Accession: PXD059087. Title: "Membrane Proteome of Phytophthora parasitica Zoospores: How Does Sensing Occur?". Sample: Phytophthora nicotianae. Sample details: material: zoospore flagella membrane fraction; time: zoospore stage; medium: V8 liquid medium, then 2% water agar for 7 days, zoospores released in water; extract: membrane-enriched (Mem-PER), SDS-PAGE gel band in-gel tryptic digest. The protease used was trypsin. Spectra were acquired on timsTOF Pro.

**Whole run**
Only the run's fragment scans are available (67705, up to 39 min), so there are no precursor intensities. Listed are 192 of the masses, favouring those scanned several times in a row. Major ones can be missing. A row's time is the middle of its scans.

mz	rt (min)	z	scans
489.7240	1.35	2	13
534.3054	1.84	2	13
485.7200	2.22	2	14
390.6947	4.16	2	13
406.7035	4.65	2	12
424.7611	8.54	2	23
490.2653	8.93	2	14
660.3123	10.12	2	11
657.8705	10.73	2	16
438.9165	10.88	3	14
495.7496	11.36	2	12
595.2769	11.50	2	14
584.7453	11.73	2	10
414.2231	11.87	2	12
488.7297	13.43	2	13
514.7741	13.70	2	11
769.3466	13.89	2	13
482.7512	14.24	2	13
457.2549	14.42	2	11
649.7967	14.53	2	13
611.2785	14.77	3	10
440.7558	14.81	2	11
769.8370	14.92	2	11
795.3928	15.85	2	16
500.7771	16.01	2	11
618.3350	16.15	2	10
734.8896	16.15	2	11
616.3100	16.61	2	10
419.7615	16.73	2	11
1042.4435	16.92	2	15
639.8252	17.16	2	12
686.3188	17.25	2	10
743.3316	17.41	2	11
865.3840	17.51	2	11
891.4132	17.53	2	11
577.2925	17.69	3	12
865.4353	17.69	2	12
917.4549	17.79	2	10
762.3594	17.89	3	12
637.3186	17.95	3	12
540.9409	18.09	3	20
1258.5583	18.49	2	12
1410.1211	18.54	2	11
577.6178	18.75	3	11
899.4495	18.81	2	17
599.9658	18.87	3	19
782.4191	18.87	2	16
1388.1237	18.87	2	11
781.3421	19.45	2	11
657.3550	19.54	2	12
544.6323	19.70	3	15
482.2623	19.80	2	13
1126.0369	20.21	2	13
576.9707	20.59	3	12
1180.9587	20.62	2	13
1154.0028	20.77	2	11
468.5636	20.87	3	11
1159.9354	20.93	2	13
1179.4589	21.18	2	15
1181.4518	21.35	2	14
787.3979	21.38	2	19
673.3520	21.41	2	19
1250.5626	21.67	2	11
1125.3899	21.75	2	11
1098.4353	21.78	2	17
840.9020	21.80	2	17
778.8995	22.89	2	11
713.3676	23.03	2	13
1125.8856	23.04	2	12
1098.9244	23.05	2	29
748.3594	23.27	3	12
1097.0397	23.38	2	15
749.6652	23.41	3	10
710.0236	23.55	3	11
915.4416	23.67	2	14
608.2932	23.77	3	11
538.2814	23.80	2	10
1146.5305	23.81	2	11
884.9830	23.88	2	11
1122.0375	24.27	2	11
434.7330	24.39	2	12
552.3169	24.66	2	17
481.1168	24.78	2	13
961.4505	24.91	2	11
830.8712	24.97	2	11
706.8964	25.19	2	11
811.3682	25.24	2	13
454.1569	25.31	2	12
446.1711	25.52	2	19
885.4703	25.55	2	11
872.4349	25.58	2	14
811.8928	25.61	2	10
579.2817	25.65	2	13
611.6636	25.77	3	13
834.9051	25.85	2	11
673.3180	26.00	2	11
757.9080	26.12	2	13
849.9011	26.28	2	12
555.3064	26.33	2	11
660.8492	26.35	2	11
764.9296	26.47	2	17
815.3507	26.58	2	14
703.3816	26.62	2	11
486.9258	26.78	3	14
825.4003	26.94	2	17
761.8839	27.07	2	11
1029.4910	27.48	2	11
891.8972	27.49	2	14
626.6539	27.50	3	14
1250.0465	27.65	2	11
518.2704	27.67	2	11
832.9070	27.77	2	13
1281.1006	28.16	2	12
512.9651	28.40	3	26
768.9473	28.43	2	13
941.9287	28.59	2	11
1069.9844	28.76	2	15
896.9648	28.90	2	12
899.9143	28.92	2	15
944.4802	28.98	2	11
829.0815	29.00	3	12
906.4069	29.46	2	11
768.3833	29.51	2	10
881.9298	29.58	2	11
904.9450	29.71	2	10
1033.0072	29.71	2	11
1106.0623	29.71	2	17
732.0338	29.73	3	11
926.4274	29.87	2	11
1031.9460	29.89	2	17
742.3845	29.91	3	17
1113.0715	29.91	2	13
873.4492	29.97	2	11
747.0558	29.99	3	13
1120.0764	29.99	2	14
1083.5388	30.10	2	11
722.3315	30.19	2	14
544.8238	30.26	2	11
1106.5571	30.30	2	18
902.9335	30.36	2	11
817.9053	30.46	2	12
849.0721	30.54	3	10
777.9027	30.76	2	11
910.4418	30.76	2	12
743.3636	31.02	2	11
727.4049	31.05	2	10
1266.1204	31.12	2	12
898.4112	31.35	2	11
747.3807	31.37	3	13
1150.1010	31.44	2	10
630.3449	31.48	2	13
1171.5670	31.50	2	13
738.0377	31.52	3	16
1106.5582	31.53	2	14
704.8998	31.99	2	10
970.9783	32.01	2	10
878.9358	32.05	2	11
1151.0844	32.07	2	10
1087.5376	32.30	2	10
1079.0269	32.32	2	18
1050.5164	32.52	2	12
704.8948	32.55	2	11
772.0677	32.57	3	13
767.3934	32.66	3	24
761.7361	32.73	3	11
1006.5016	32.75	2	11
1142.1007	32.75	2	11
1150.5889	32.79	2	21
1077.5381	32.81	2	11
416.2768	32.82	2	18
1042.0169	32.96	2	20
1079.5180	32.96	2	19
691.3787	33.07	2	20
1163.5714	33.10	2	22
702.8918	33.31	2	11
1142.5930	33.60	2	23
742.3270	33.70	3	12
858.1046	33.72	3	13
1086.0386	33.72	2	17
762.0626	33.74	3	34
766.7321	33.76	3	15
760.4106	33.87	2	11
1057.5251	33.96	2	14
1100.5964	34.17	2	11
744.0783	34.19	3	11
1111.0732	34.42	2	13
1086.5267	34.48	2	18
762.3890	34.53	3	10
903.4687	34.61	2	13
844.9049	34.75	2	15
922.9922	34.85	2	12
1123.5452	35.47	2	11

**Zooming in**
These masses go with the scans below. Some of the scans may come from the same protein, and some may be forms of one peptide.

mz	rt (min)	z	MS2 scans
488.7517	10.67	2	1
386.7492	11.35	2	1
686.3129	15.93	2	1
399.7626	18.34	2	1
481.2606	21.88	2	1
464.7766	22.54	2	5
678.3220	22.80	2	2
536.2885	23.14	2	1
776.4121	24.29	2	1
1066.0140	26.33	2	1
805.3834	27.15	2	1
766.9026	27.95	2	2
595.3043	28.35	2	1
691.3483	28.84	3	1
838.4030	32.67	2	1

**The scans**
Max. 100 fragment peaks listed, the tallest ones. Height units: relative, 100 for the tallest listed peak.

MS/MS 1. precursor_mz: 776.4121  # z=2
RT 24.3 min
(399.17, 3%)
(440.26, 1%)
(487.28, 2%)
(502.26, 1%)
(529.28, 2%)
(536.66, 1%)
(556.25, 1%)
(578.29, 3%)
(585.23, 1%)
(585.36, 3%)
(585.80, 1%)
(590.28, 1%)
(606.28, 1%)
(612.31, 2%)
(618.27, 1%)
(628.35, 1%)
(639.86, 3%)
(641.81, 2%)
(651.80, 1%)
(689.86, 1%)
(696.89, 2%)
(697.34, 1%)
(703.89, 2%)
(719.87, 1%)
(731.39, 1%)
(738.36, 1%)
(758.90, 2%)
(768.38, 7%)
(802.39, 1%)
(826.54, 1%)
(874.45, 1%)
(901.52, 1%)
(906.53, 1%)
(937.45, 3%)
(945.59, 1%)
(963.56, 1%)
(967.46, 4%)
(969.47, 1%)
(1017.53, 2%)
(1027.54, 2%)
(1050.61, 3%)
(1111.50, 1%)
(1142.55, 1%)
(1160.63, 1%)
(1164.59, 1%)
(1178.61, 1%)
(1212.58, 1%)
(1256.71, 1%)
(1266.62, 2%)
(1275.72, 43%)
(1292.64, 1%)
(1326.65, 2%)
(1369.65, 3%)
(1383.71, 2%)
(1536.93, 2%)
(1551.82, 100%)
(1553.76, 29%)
Peak assignments:
ion	m/z
y5	585.36
y8 +HAI	906.53
y9 +G	963.56
y10 +S	1050.61
y12 +PQ	1275.72
b9	967.46
b12 +PID	1292.64
y11-H2O	1160.63
p	1551.82
Candidate: FEPQSGHAIPIDLK (0.90)
Source protein: Phospholipid-transporting ATPase (L916_05964, W2JAQ1)

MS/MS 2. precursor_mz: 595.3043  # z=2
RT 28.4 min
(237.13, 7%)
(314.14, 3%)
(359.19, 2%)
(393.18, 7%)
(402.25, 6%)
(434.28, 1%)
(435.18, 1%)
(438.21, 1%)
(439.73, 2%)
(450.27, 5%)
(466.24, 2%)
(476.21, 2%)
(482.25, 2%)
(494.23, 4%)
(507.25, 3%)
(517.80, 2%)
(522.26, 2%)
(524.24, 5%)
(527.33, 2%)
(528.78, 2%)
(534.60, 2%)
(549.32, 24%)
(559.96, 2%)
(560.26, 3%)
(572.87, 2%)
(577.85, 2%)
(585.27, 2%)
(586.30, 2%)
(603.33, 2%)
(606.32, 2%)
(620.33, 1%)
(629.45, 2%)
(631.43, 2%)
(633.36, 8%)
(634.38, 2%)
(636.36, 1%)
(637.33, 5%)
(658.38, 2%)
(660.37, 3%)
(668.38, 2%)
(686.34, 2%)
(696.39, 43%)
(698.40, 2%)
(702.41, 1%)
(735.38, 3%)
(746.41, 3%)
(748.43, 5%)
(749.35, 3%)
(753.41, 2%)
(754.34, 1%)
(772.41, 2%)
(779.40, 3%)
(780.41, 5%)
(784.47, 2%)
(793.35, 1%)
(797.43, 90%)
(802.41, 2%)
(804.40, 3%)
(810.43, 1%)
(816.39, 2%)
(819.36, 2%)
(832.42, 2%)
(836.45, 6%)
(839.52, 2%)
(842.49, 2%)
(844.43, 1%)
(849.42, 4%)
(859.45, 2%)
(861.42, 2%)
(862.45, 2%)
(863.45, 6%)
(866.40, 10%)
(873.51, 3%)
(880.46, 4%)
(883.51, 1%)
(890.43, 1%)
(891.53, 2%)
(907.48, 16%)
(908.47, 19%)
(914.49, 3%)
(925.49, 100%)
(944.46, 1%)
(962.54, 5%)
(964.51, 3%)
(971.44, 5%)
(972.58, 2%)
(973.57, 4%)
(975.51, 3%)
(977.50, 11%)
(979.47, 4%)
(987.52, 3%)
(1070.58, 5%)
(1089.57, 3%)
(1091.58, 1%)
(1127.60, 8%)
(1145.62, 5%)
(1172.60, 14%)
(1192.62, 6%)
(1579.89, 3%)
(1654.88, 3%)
Peak assignments:
ion	m/z
y3 +LNR	402.25
y4 +F	549.32
y5 +F	696.39
y6 +T	797.43
y7 +Q	925.49
b3 +TYQ	393.18
b4 +T	494.23
y6-NH3	780.41
y7-H2O	907.48
y7-NH3	908.47
b4-H2O	476.21
a2	237.13
p-H2O++	586.30
Candidate: TYQTFFLNR (0.99)
Source protein: Phospholipid-transporting ATPase (L916_05964, W2JAQ1)

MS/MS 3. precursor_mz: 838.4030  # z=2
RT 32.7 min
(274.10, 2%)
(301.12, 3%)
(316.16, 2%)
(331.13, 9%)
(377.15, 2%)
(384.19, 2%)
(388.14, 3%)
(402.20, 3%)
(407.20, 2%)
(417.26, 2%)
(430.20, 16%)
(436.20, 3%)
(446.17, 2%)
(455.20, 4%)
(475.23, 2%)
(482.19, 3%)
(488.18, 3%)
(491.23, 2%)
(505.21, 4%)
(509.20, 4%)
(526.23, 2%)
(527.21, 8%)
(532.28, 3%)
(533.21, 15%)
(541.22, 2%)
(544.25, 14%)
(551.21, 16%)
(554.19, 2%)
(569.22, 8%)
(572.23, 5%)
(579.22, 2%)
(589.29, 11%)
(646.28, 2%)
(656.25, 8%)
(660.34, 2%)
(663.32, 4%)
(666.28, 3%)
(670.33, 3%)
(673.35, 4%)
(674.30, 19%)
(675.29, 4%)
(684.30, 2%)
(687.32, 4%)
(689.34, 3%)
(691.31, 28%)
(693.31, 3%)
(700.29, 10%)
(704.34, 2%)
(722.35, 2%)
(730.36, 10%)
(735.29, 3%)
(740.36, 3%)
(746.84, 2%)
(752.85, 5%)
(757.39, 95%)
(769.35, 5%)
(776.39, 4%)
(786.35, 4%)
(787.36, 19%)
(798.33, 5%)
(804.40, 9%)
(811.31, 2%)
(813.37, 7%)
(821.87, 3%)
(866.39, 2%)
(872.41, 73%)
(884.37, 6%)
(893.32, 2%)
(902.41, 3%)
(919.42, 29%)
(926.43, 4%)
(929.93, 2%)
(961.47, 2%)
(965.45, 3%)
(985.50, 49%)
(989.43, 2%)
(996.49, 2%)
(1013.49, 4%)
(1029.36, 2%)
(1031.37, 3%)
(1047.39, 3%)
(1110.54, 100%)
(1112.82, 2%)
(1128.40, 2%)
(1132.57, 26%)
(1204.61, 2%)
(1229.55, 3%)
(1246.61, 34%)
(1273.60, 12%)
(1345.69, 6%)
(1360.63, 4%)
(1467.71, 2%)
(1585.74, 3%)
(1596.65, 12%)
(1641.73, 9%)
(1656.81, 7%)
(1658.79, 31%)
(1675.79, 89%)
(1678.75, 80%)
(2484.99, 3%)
Peak assignments:
ion	m/z
y3 +LER	417.26
y4 +D	532.28
y5 +G	589.29
y6 +A	660.34
y7 +P	757.39
y8 +D	872.41
y9 +L	985.50
y10 +F	1132.57
y11 +N	1246.61
y12 +V	1345.69
y12++	673.35
y13++ +N	730.36
b3 +TDN	331.13
b4 +V	430.20
b5 +N	544.25
b6 +F	691.31
b7 +L	804.40
b8 +D	919.42
y7-NH3	740.36
b5-H2O	526.23
b5-NH3	527.21
b7-NH3	787.36
b8-NH3	902.41
a4	402.20
p	1675.79
internal NVNF	475.23
Candidate: TDNVNFLDPAGDLER (0.99)
Source protein: Phospholipid-transporting ATPase (L916_05964, W2JAQ1)

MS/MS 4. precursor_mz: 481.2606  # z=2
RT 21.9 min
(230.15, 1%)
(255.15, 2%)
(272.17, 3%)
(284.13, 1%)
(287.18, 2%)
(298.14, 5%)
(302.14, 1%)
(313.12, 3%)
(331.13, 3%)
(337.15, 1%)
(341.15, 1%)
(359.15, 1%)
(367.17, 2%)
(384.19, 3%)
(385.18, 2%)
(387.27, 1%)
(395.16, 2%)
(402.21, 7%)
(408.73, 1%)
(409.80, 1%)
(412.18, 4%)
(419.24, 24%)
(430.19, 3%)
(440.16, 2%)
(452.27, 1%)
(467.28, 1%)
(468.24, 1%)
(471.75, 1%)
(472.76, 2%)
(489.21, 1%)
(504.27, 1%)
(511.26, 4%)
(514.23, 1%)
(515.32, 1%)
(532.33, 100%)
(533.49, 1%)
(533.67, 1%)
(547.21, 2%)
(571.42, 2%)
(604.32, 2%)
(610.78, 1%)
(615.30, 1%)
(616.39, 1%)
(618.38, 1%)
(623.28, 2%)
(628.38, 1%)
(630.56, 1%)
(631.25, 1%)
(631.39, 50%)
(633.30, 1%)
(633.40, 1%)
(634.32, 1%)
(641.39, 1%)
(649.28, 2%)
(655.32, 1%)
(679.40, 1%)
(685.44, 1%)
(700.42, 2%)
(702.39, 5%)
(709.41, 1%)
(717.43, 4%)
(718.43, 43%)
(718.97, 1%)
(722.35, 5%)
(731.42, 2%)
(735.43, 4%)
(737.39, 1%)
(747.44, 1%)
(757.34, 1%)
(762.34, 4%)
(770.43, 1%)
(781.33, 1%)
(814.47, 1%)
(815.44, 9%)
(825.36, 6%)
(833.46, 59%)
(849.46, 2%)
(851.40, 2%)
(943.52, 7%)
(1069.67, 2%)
Peak assignments:
ion	m/z
y2 +PR	272.17
y3 +F	419.24
y4 +I	532.33
y5 +V	631.39
y6 +S	718.43
y7 +D	833.46
b4	331.13
b5 +V	430.19
y2-NH3	255.15
y3-NH3	402.21
y6-H2O	700.42
y7-H2O	815.44
b4-H2O	313.12
b5-H2O	412.18
internal DSV-H2O	284.13
internal DSV	302.14
Candidate: GADSVIFPR (0.99)
Source protein: Phospholipid-transporting ATPase (L916_05964, W2JAQ1)

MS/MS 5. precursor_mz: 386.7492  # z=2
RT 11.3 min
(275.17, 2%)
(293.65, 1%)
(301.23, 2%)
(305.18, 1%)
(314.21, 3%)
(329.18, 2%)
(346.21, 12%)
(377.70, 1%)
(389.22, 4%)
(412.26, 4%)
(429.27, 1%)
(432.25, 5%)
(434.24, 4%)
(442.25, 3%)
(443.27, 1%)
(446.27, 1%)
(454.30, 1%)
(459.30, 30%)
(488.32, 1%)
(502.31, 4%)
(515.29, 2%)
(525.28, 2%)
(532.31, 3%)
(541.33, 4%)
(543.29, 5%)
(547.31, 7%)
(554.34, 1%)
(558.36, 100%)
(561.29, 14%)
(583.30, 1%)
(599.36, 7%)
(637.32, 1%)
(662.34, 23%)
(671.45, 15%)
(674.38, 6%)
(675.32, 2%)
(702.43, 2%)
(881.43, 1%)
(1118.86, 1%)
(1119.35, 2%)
Peak assignments:
ion	m/z
y2 +QK	275.17
y3 +A	346.21
y4 +I	459.30
y5 +V	558.36
y6 +L	671.45
b3 +TLV	314.21
y3-NH3	329.18
internal VIAQ	412.26
Candidate: TLVIAQK (0.95)
Source protein: Phospholipid-transporting ATPase (L916_05964, W2JAQ1)

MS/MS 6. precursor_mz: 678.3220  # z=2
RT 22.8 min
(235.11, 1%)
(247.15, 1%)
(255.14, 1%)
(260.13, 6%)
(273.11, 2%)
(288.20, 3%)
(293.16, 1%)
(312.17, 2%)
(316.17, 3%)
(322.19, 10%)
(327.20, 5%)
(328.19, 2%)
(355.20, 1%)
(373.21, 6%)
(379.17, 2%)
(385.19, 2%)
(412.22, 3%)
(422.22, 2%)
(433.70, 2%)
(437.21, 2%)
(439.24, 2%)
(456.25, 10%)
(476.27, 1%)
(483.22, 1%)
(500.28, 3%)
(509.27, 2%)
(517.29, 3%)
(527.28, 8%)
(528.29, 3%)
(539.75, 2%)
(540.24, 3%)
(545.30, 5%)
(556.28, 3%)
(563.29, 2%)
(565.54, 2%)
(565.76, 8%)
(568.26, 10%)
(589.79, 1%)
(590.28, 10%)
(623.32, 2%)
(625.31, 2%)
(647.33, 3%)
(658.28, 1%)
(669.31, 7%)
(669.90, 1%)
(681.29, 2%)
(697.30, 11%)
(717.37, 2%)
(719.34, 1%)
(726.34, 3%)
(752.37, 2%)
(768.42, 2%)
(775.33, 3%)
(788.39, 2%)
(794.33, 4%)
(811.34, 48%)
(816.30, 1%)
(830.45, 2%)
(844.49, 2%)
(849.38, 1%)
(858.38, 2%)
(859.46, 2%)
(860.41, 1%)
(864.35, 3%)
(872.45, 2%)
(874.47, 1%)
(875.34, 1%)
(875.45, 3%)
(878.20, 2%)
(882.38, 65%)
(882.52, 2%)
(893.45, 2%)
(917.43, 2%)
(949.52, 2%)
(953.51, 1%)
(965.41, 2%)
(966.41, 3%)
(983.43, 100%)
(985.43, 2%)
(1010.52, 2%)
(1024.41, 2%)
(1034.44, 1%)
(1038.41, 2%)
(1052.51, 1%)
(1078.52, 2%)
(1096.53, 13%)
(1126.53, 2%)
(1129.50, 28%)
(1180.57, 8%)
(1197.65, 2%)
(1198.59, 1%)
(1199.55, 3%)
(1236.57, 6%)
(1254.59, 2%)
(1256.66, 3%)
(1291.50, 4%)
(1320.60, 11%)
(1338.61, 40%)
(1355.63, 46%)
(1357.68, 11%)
Peak assignments:
ion	m/z
y2 +FR	322.19
y3 +D	437.21
y4 +M	568.26
y5 +E	697.30
y6 +N	811.34
y7 +A	882.38
y8 +T	983.43
y9 +L	1096.53
y11 +GT	1254.59
b3 +TGT	260.13
b4 +L	373.21
b6 +TA	545.30
b8 +NE	788.39
b10 +MD	1034.44
y6-NH3	794.33
y7-H2O	864.35
y8-H2O	965.41
y8-NH3	966.41
y8-H2O++	483.22
y9-H2O	1078.52
y9-H2O++	539.75
y9-NH3++	540.24
y10-H2O++	590.28
y11-H2O	1236.57
b4-H2O	355.20
b5-H2O	456.25
b6-H2O	527.28
p-H2O++	669.31
p	1355.63
Candidate: TGTLTANEMDFR (0.99)
Source protein: Phospholipid-transporting ATPase (L916_05964, W2JAQ1)

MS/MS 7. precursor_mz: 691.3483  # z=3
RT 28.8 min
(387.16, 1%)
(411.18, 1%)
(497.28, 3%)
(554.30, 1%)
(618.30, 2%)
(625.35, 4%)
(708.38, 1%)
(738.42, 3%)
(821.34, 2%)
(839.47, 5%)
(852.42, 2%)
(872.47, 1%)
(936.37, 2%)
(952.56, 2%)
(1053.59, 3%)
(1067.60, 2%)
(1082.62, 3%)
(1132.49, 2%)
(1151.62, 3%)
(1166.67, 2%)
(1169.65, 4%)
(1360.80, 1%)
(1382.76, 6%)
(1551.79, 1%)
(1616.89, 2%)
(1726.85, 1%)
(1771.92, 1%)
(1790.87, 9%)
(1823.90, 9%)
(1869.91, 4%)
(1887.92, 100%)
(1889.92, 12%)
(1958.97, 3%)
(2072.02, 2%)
Peak assignments:
ion	m/z
y4	554.30
y5 +A	625.35
y6 +L	738.42
y7 +T	839.47
y8 +I	952.56
y9 +D	1067.60
y10 +V	1166.67
y15++	852.42
y16 +S	1790.87
y17 +P	1887.92
y18 +A	1958.97
y17-H2O	1869.91
Candidate: LAPSSDSTM[Oxidation]VDITLAHLER (0.99)
Source protein: Phospholipid-transporting ATPase (L916_05964, W2JAQ1)

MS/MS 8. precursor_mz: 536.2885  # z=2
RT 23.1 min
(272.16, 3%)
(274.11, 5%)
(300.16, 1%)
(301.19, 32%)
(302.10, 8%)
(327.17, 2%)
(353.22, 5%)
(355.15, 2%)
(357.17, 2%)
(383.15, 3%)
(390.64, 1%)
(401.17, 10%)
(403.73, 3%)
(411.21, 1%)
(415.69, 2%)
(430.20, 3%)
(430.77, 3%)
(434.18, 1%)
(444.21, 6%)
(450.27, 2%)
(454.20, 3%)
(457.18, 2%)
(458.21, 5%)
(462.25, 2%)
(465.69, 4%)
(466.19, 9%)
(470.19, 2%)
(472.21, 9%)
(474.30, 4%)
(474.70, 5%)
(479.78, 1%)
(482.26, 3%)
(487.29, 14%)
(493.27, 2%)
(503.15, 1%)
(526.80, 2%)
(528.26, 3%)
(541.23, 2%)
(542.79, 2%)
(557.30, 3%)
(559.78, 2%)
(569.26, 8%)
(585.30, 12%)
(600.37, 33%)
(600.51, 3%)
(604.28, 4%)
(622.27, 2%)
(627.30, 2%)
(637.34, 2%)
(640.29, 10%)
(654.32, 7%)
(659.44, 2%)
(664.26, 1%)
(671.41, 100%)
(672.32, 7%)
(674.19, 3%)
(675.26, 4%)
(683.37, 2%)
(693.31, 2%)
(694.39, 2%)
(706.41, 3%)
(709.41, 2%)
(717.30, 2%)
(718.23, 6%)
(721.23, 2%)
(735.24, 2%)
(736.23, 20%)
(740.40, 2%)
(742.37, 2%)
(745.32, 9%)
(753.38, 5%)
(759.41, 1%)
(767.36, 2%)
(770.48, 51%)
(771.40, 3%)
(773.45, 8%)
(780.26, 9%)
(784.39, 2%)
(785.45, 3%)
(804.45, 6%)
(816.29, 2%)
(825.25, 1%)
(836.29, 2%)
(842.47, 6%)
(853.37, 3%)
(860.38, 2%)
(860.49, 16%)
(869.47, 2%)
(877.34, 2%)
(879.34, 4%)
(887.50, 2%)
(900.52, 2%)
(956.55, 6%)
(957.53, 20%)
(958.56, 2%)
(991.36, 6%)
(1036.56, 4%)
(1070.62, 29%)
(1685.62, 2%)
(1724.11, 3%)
Peak assignments:
ion	m/z
y3 +PGK	301.19
y5 +SV	487.29
y6 +I	600.37
y7 +A	671.41
y8 +V	770.48
y9++ +E	450.27
y10 +G	956.55
b3 +N[Deamidated]GE	302.10
b4 +V	401.17
b5 +A	472.21
b7 +IS	672.32
b8 +V	771.40
b5-H2O	454.20
b7-H2O	654.32
b8-H2O	753.38
a3	274.11
a5	444.21
internal AIS	272.16
Candidate: N[Deamidated]GEVAISVPGK (0.95)
Source protein: Phospholipid-transporting ATPase (L916_05964, W2JAQ1)

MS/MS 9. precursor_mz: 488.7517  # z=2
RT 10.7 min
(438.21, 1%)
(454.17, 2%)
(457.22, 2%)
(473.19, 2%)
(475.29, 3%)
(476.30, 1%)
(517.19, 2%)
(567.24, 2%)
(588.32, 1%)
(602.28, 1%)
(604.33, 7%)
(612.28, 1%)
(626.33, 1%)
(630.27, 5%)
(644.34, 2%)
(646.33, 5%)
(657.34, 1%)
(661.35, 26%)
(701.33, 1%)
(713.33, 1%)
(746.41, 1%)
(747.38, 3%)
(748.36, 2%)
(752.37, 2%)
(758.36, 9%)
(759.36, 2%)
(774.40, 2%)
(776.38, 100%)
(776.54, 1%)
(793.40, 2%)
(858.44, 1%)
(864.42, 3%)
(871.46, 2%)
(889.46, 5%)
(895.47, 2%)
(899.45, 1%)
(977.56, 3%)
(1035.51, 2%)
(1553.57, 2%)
Peak assignments:
ion	m/z
y4	475.29
y5 +E	604.33
y6 +G	661.35
y7 +D	776.38
y8 +L	889.46
y6-NH3	644.34
y7-H2O	758.36
y7-NH3	759.36
y8-H2O	871.46
Candidate: SLDGETNLK (0.99)
Source protein: Phospholipid-transporting ATPase (L916_05964, W2JAQ1)

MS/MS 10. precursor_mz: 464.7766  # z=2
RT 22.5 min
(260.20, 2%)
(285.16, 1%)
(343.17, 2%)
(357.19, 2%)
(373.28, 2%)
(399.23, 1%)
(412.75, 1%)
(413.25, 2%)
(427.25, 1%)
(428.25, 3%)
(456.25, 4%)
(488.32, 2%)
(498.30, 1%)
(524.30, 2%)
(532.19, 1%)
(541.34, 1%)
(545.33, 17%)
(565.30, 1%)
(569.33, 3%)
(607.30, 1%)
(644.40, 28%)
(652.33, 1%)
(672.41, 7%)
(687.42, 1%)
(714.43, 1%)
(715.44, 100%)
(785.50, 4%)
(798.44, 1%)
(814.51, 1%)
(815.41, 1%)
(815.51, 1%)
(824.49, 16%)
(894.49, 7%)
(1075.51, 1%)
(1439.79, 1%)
Peak assignments:
ion	m/z
y2 +IK	260.20
y3 +I	373.28
y5 +GD	545.33
y6 +V	644.40
y7 +A	715.44
y8 +V	814.51
b3 +NVA	285.16
b7-NH3	652.33
internal AVGD	343.17
internal GDII	399.23
Candidate: NVAVGDIIK (0.99)
Source protein: Phospholipid-transporting ATPase (L916_05964, W2JAQ1)

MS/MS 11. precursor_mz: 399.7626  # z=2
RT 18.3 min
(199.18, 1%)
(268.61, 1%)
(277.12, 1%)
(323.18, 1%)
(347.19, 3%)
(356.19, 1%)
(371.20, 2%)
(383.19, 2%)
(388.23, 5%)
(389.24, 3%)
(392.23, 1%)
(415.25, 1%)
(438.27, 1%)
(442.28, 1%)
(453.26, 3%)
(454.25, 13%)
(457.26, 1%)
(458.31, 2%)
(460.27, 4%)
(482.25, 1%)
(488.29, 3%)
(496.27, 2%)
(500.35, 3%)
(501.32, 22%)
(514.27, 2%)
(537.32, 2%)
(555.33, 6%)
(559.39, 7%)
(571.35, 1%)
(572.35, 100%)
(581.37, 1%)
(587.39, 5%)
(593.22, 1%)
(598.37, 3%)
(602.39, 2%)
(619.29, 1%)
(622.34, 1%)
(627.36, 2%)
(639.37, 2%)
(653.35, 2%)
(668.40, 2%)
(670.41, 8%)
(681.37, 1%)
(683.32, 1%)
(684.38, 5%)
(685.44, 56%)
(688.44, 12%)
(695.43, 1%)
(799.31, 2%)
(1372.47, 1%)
Peak assignments:
ion	m/z
y3 +VNR	388.23
y4 +I	501.32
y5 +A	572.35
y6 +L	685.44
y5-NH3	555.33
y6-NH3	668.40
a2	199.18
Candidate: ILAIVNR (0.85); else something unlisted (0.15)
Source protein: Phospholipid-transporting ATPase (L916_05964, W2JAQ1)

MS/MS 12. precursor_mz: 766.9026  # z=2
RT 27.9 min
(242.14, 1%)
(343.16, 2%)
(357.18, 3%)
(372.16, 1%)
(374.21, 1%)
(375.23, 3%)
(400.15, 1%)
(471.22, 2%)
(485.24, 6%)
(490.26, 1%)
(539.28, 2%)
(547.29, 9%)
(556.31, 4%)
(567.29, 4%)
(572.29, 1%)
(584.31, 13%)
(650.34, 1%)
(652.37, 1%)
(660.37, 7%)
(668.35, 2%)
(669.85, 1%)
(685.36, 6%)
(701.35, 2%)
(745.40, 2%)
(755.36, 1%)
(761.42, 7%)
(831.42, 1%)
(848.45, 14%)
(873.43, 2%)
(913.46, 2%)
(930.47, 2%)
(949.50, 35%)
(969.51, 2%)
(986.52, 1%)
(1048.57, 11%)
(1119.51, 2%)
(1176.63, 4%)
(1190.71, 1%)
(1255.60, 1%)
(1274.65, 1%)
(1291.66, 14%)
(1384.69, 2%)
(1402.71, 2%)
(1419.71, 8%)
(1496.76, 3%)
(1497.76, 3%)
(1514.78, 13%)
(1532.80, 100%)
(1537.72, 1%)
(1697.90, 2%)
Peak assignments:
ion	m/z
y3 +LSR	375.23
y4 +D	490.26
y5 +G	547.29
y6 +L	660.37
y7 +T	761.42
y8 +S	848.45
y9 +T	949.50
y10 +V	1048.57
y11 +Q	1176.63
y12 +D	1291.66
y13 +Q	1419.71
b3 +LQD	357.18
b4 +Q	485.24
b5 +V	584.31
b6 +T	685.36
b8 +ST	873.43
b9 +L	986.52
y8-NH3	831.42
y13-H2O++	701.35
b7-NH3	755.36
a5	556.31
p	1532.80
internal DQV	343.16
internal QDQV	471.22
Candidate: LQDQVTSTLGDLSR (0.99)
Source protein: Phospholipid-transporting ATPase (L916_05964, W2JAQ1)

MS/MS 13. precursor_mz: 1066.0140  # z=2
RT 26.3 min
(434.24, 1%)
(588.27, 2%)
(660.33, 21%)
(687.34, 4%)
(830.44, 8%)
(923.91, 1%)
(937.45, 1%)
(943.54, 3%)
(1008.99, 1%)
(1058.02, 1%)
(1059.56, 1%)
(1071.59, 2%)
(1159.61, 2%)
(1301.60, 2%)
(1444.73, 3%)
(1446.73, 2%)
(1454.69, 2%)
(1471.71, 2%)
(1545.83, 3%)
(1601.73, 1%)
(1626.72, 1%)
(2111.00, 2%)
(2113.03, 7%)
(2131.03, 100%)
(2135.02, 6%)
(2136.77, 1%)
Peak assignments:
ion	m/z
y4	434.24
y6 +PE	660.33
y8 +GL	830.44
y9 +L	943.54
y11 +GA	1071.59
y15	1444.73
y20++	937.45
b7	588.27
b8 +V	687.34
b15	1301.60
b17 +GL	1471.71
b17-NH3	1454.69
p	2131.03
Candidate: SAVSDGAVGDNSGALGLPETSAR (0.90)
Source protein: Phospholipid-transporting ATPase (L916_05964, W2JAQ1)

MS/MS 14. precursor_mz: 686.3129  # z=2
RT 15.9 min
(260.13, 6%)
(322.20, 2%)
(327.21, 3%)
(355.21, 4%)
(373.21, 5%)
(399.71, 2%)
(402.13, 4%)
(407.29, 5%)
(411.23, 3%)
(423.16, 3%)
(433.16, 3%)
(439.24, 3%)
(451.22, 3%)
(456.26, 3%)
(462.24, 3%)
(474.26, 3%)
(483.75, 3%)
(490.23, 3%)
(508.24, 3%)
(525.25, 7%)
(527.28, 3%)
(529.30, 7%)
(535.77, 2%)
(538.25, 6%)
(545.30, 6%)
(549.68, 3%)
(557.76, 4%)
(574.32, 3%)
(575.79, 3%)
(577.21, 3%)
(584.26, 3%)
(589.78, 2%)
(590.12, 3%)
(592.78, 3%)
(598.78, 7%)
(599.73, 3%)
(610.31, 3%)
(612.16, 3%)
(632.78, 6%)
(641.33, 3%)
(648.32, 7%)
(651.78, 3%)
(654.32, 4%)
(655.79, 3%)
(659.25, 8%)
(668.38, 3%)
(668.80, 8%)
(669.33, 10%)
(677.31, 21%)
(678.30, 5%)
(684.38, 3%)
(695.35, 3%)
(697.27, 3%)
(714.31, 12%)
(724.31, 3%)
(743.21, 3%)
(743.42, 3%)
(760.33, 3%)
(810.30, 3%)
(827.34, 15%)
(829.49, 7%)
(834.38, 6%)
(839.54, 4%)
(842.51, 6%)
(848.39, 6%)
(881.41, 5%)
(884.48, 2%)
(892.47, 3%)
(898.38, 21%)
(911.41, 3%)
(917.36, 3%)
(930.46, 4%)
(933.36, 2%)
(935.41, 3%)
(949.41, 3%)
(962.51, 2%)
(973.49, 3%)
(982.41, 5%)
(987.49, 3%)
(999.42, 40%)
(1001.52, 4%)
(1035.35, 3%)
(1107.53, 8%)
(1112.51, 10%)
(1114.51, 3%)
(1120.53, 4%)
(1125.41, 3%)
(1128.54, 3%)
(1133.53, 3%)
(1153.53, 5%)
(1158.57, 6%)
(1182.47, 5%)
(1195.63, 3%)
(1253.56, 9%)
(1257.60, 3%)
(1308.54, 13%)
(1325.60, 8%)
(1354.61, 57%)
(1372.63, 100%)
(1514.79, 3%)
Relative to scan 6, the neutral mass is about 15.98 Da heavier. Recurring here: scan 6's b3, b4 and b6. Shifted by that mass: that scan's y6 to 827.34, y7 to 898.38, y8 to 999.42, y9 to 1112.51.
Peak assignments:
ion	m/z
y4	584.26
y6 +NE	827.34
y7 +A	898.38
y8 +T	999.42
y9 +L	1112.51
b3 +TGT	260.13
b4 +L	373.21
b5 +T	474.26
b6 +A	545.30
b9 +NEM[Oxidation]	935.41
y6-NH3	810.30
y7-CH4SO	834.38
y8-NH3	982.41
y10-NH3++	598.78
y11-NH3	1253.56
b6-H2O	527.28
b7-H2O	641.33
p-CH4SO++	654.32
p-H2O++	677.31
Candidate: TGTLTANEM[Oxidation]DFR (0.99)
Source protein: Phospholipid-transporting ATPase (L916_05964, W2JAQ1)

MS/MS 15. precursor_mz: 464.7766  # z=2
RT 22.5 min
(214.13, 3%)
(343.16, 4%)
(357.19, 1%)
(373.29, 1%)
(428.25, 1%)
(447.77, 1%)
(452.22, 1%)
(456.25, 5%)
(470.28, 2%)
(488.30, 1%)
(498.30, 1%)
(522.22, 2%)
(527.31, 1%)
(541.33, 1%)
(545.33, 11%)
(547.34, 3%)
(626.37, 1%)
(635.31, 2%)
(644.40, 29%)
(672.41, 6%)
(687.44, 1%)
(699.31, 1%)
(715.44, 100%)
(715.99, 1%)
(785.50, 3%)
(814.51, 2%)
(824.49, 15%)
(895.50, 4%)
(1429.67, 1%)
The same precursor as scan 10 and at about the same time. The peaks in common include scan 10's y3, y5, y6, y7 and y8.
Peak assignments:
ion	m/z
y3 +IIK	373.29
y5 +GD	545.33
y6 +V	644.40
y7 +A	715.44
y8 +V	814.51
internal AVGD	343.16
Candidate: NVAVGDIIK (0.99)
Source protein: Phospholipid-transporting ATPase (L916_05964, W2JAQ1)

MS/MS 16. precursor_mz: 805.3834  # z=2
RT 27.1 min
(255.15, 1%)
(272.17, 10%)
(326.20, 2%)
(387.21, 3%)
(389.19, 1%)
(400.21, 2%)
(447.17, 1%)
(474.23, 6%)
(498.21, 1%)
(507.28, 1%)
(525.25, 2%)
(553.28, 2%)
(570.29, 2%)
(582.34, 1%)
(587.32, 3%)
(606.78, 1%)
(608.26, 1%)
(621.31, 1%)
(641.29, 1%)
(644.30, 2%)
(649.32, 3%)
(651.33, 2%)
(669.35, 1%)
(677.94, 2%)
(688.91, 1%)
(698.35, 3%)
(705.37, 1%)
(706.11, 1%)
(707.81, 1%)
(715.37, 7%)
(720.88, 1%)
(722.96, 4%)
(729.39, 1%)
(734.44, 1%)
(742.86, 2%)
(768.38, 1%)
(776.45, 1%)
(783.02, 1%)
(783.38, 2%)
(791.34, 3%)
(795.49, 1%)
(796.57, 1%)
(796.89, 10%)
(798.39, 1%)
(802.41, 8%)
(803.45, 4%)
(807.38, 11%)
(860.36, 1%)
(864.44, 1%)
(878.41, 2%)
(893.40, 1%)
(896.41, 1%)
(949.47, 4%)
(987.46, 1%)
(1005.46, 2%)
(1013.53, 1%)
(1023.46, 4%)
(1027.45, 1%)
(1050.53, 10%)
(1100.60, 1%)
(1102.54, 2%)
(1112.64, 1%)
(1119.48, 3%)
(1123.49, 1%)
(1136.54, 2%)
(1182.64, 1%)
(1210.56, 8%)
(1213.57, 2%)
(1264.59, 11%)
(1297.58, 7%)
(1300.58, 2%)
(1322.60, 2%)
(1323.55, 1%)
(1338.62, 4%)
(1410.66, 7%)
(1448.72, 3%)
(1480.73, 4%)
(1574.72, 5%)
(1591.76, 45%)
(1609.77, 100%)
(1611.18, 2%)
Peak assignments:
ion	m/z
y2 +PR	272.17
y4 +SD	474.23
y5 +L	587.32
y6 +Q	715.37
y7 +S	802.41
y8 +F	949.47
y9 +T	1050.53
y10 +C[Carbamidomethyl]	1210.56
y11 +S	1297.58
y12 +L	1410.66
b4	400.21
b9	1023.46
b10 +L	1136.54
b12 +SD	1338.62
y2-NH3	255.15
y5-NH3	570.29
y6-NH3	698.35
b7-NH3	791.34
b9-H2O	1005.46
p-NH3++	796.89
p	1609.77
Candidate: QALSC[Carbamidomethyl]TFSQLSDPR (0.99)
Source protein: Phospholipid-transporting ATPase (L916_05964, W2JAQ1)

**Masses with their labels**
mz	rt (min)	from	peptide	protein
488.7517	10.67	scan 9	SLDGETNLK	Phospholipid-transporting ATPase (W2JAQ1)
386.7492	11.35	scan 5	TLVIAQK	Phospholipid-transporting ATPase (W2JAQ1)
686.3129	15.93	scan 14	TGTLTANEM[Oxidation]DFR	Phospholipid-transporting ATPase (W2JAQ1)
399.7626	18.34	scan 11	ILAIVNR	Phospholipid-transporting ATPase (W2JAQ1)
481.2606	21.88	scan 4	GADSVIFPR	Phospholipid-transporting ATPase (W2JAQ1)
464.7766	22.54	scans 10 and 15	NVAVGDIIK	Phospholipid-transporting ATPase (W2JAQ1)
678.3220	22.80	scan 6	TGTLTANEMDFR	Phospholipid-transporting ATPase (W2JAQ1)
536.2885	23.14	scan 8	N[Deamidated]GEVAISVPGK	Phospholipid-transporting ATPase (W2JAQ1)
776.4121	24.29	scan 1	FEPQSGHAIPIDLK	Phospholipid-transporting ATPase (W2JAQ1)
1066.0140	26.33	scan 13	SAVSDGAVGDNSGALGLPETSAR	Phospholipid-transporting ATPase (W2JAQ1)
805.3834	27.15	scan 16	QALSC[Carbamidomethyl]TFSQLSDPR	Phospholipid-transporting ATPase (W2JAQ1)
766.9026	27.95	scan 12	LQDQVTSTLGDLSR	Phospholipid-transporting ATPase (W2JAQ1)
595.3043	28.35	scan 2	TYQTFFLNR	Phospholipid-transporting ATPase (W2JAQ1)
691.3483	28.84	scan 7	LAPSSDSTM[Oxidation]VDITLAHLER	Phospholipid-transporting ATPase (W2JAQ1)
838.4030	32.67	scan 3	TDNVNFLDPAGDLER	Phospholipid-transporting ATPase (W2JAQ1)

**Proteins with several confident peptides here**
- Scans 1, 2, 3, 4, 5, 6, 7, 8, 9, 10, 11, 12, 13, 14, 15 and 16: 14 peptides of Phospholipid-transporting ATPase (L916_05964, W2JAQ1). These scans cover residues 92-114, 234-242, 276-284, 287-300, 325-338, 381-387, 467-475, 510-521, 565-579, 646-656, 694-721, 729-735 and 793-806 of its 1516 residues.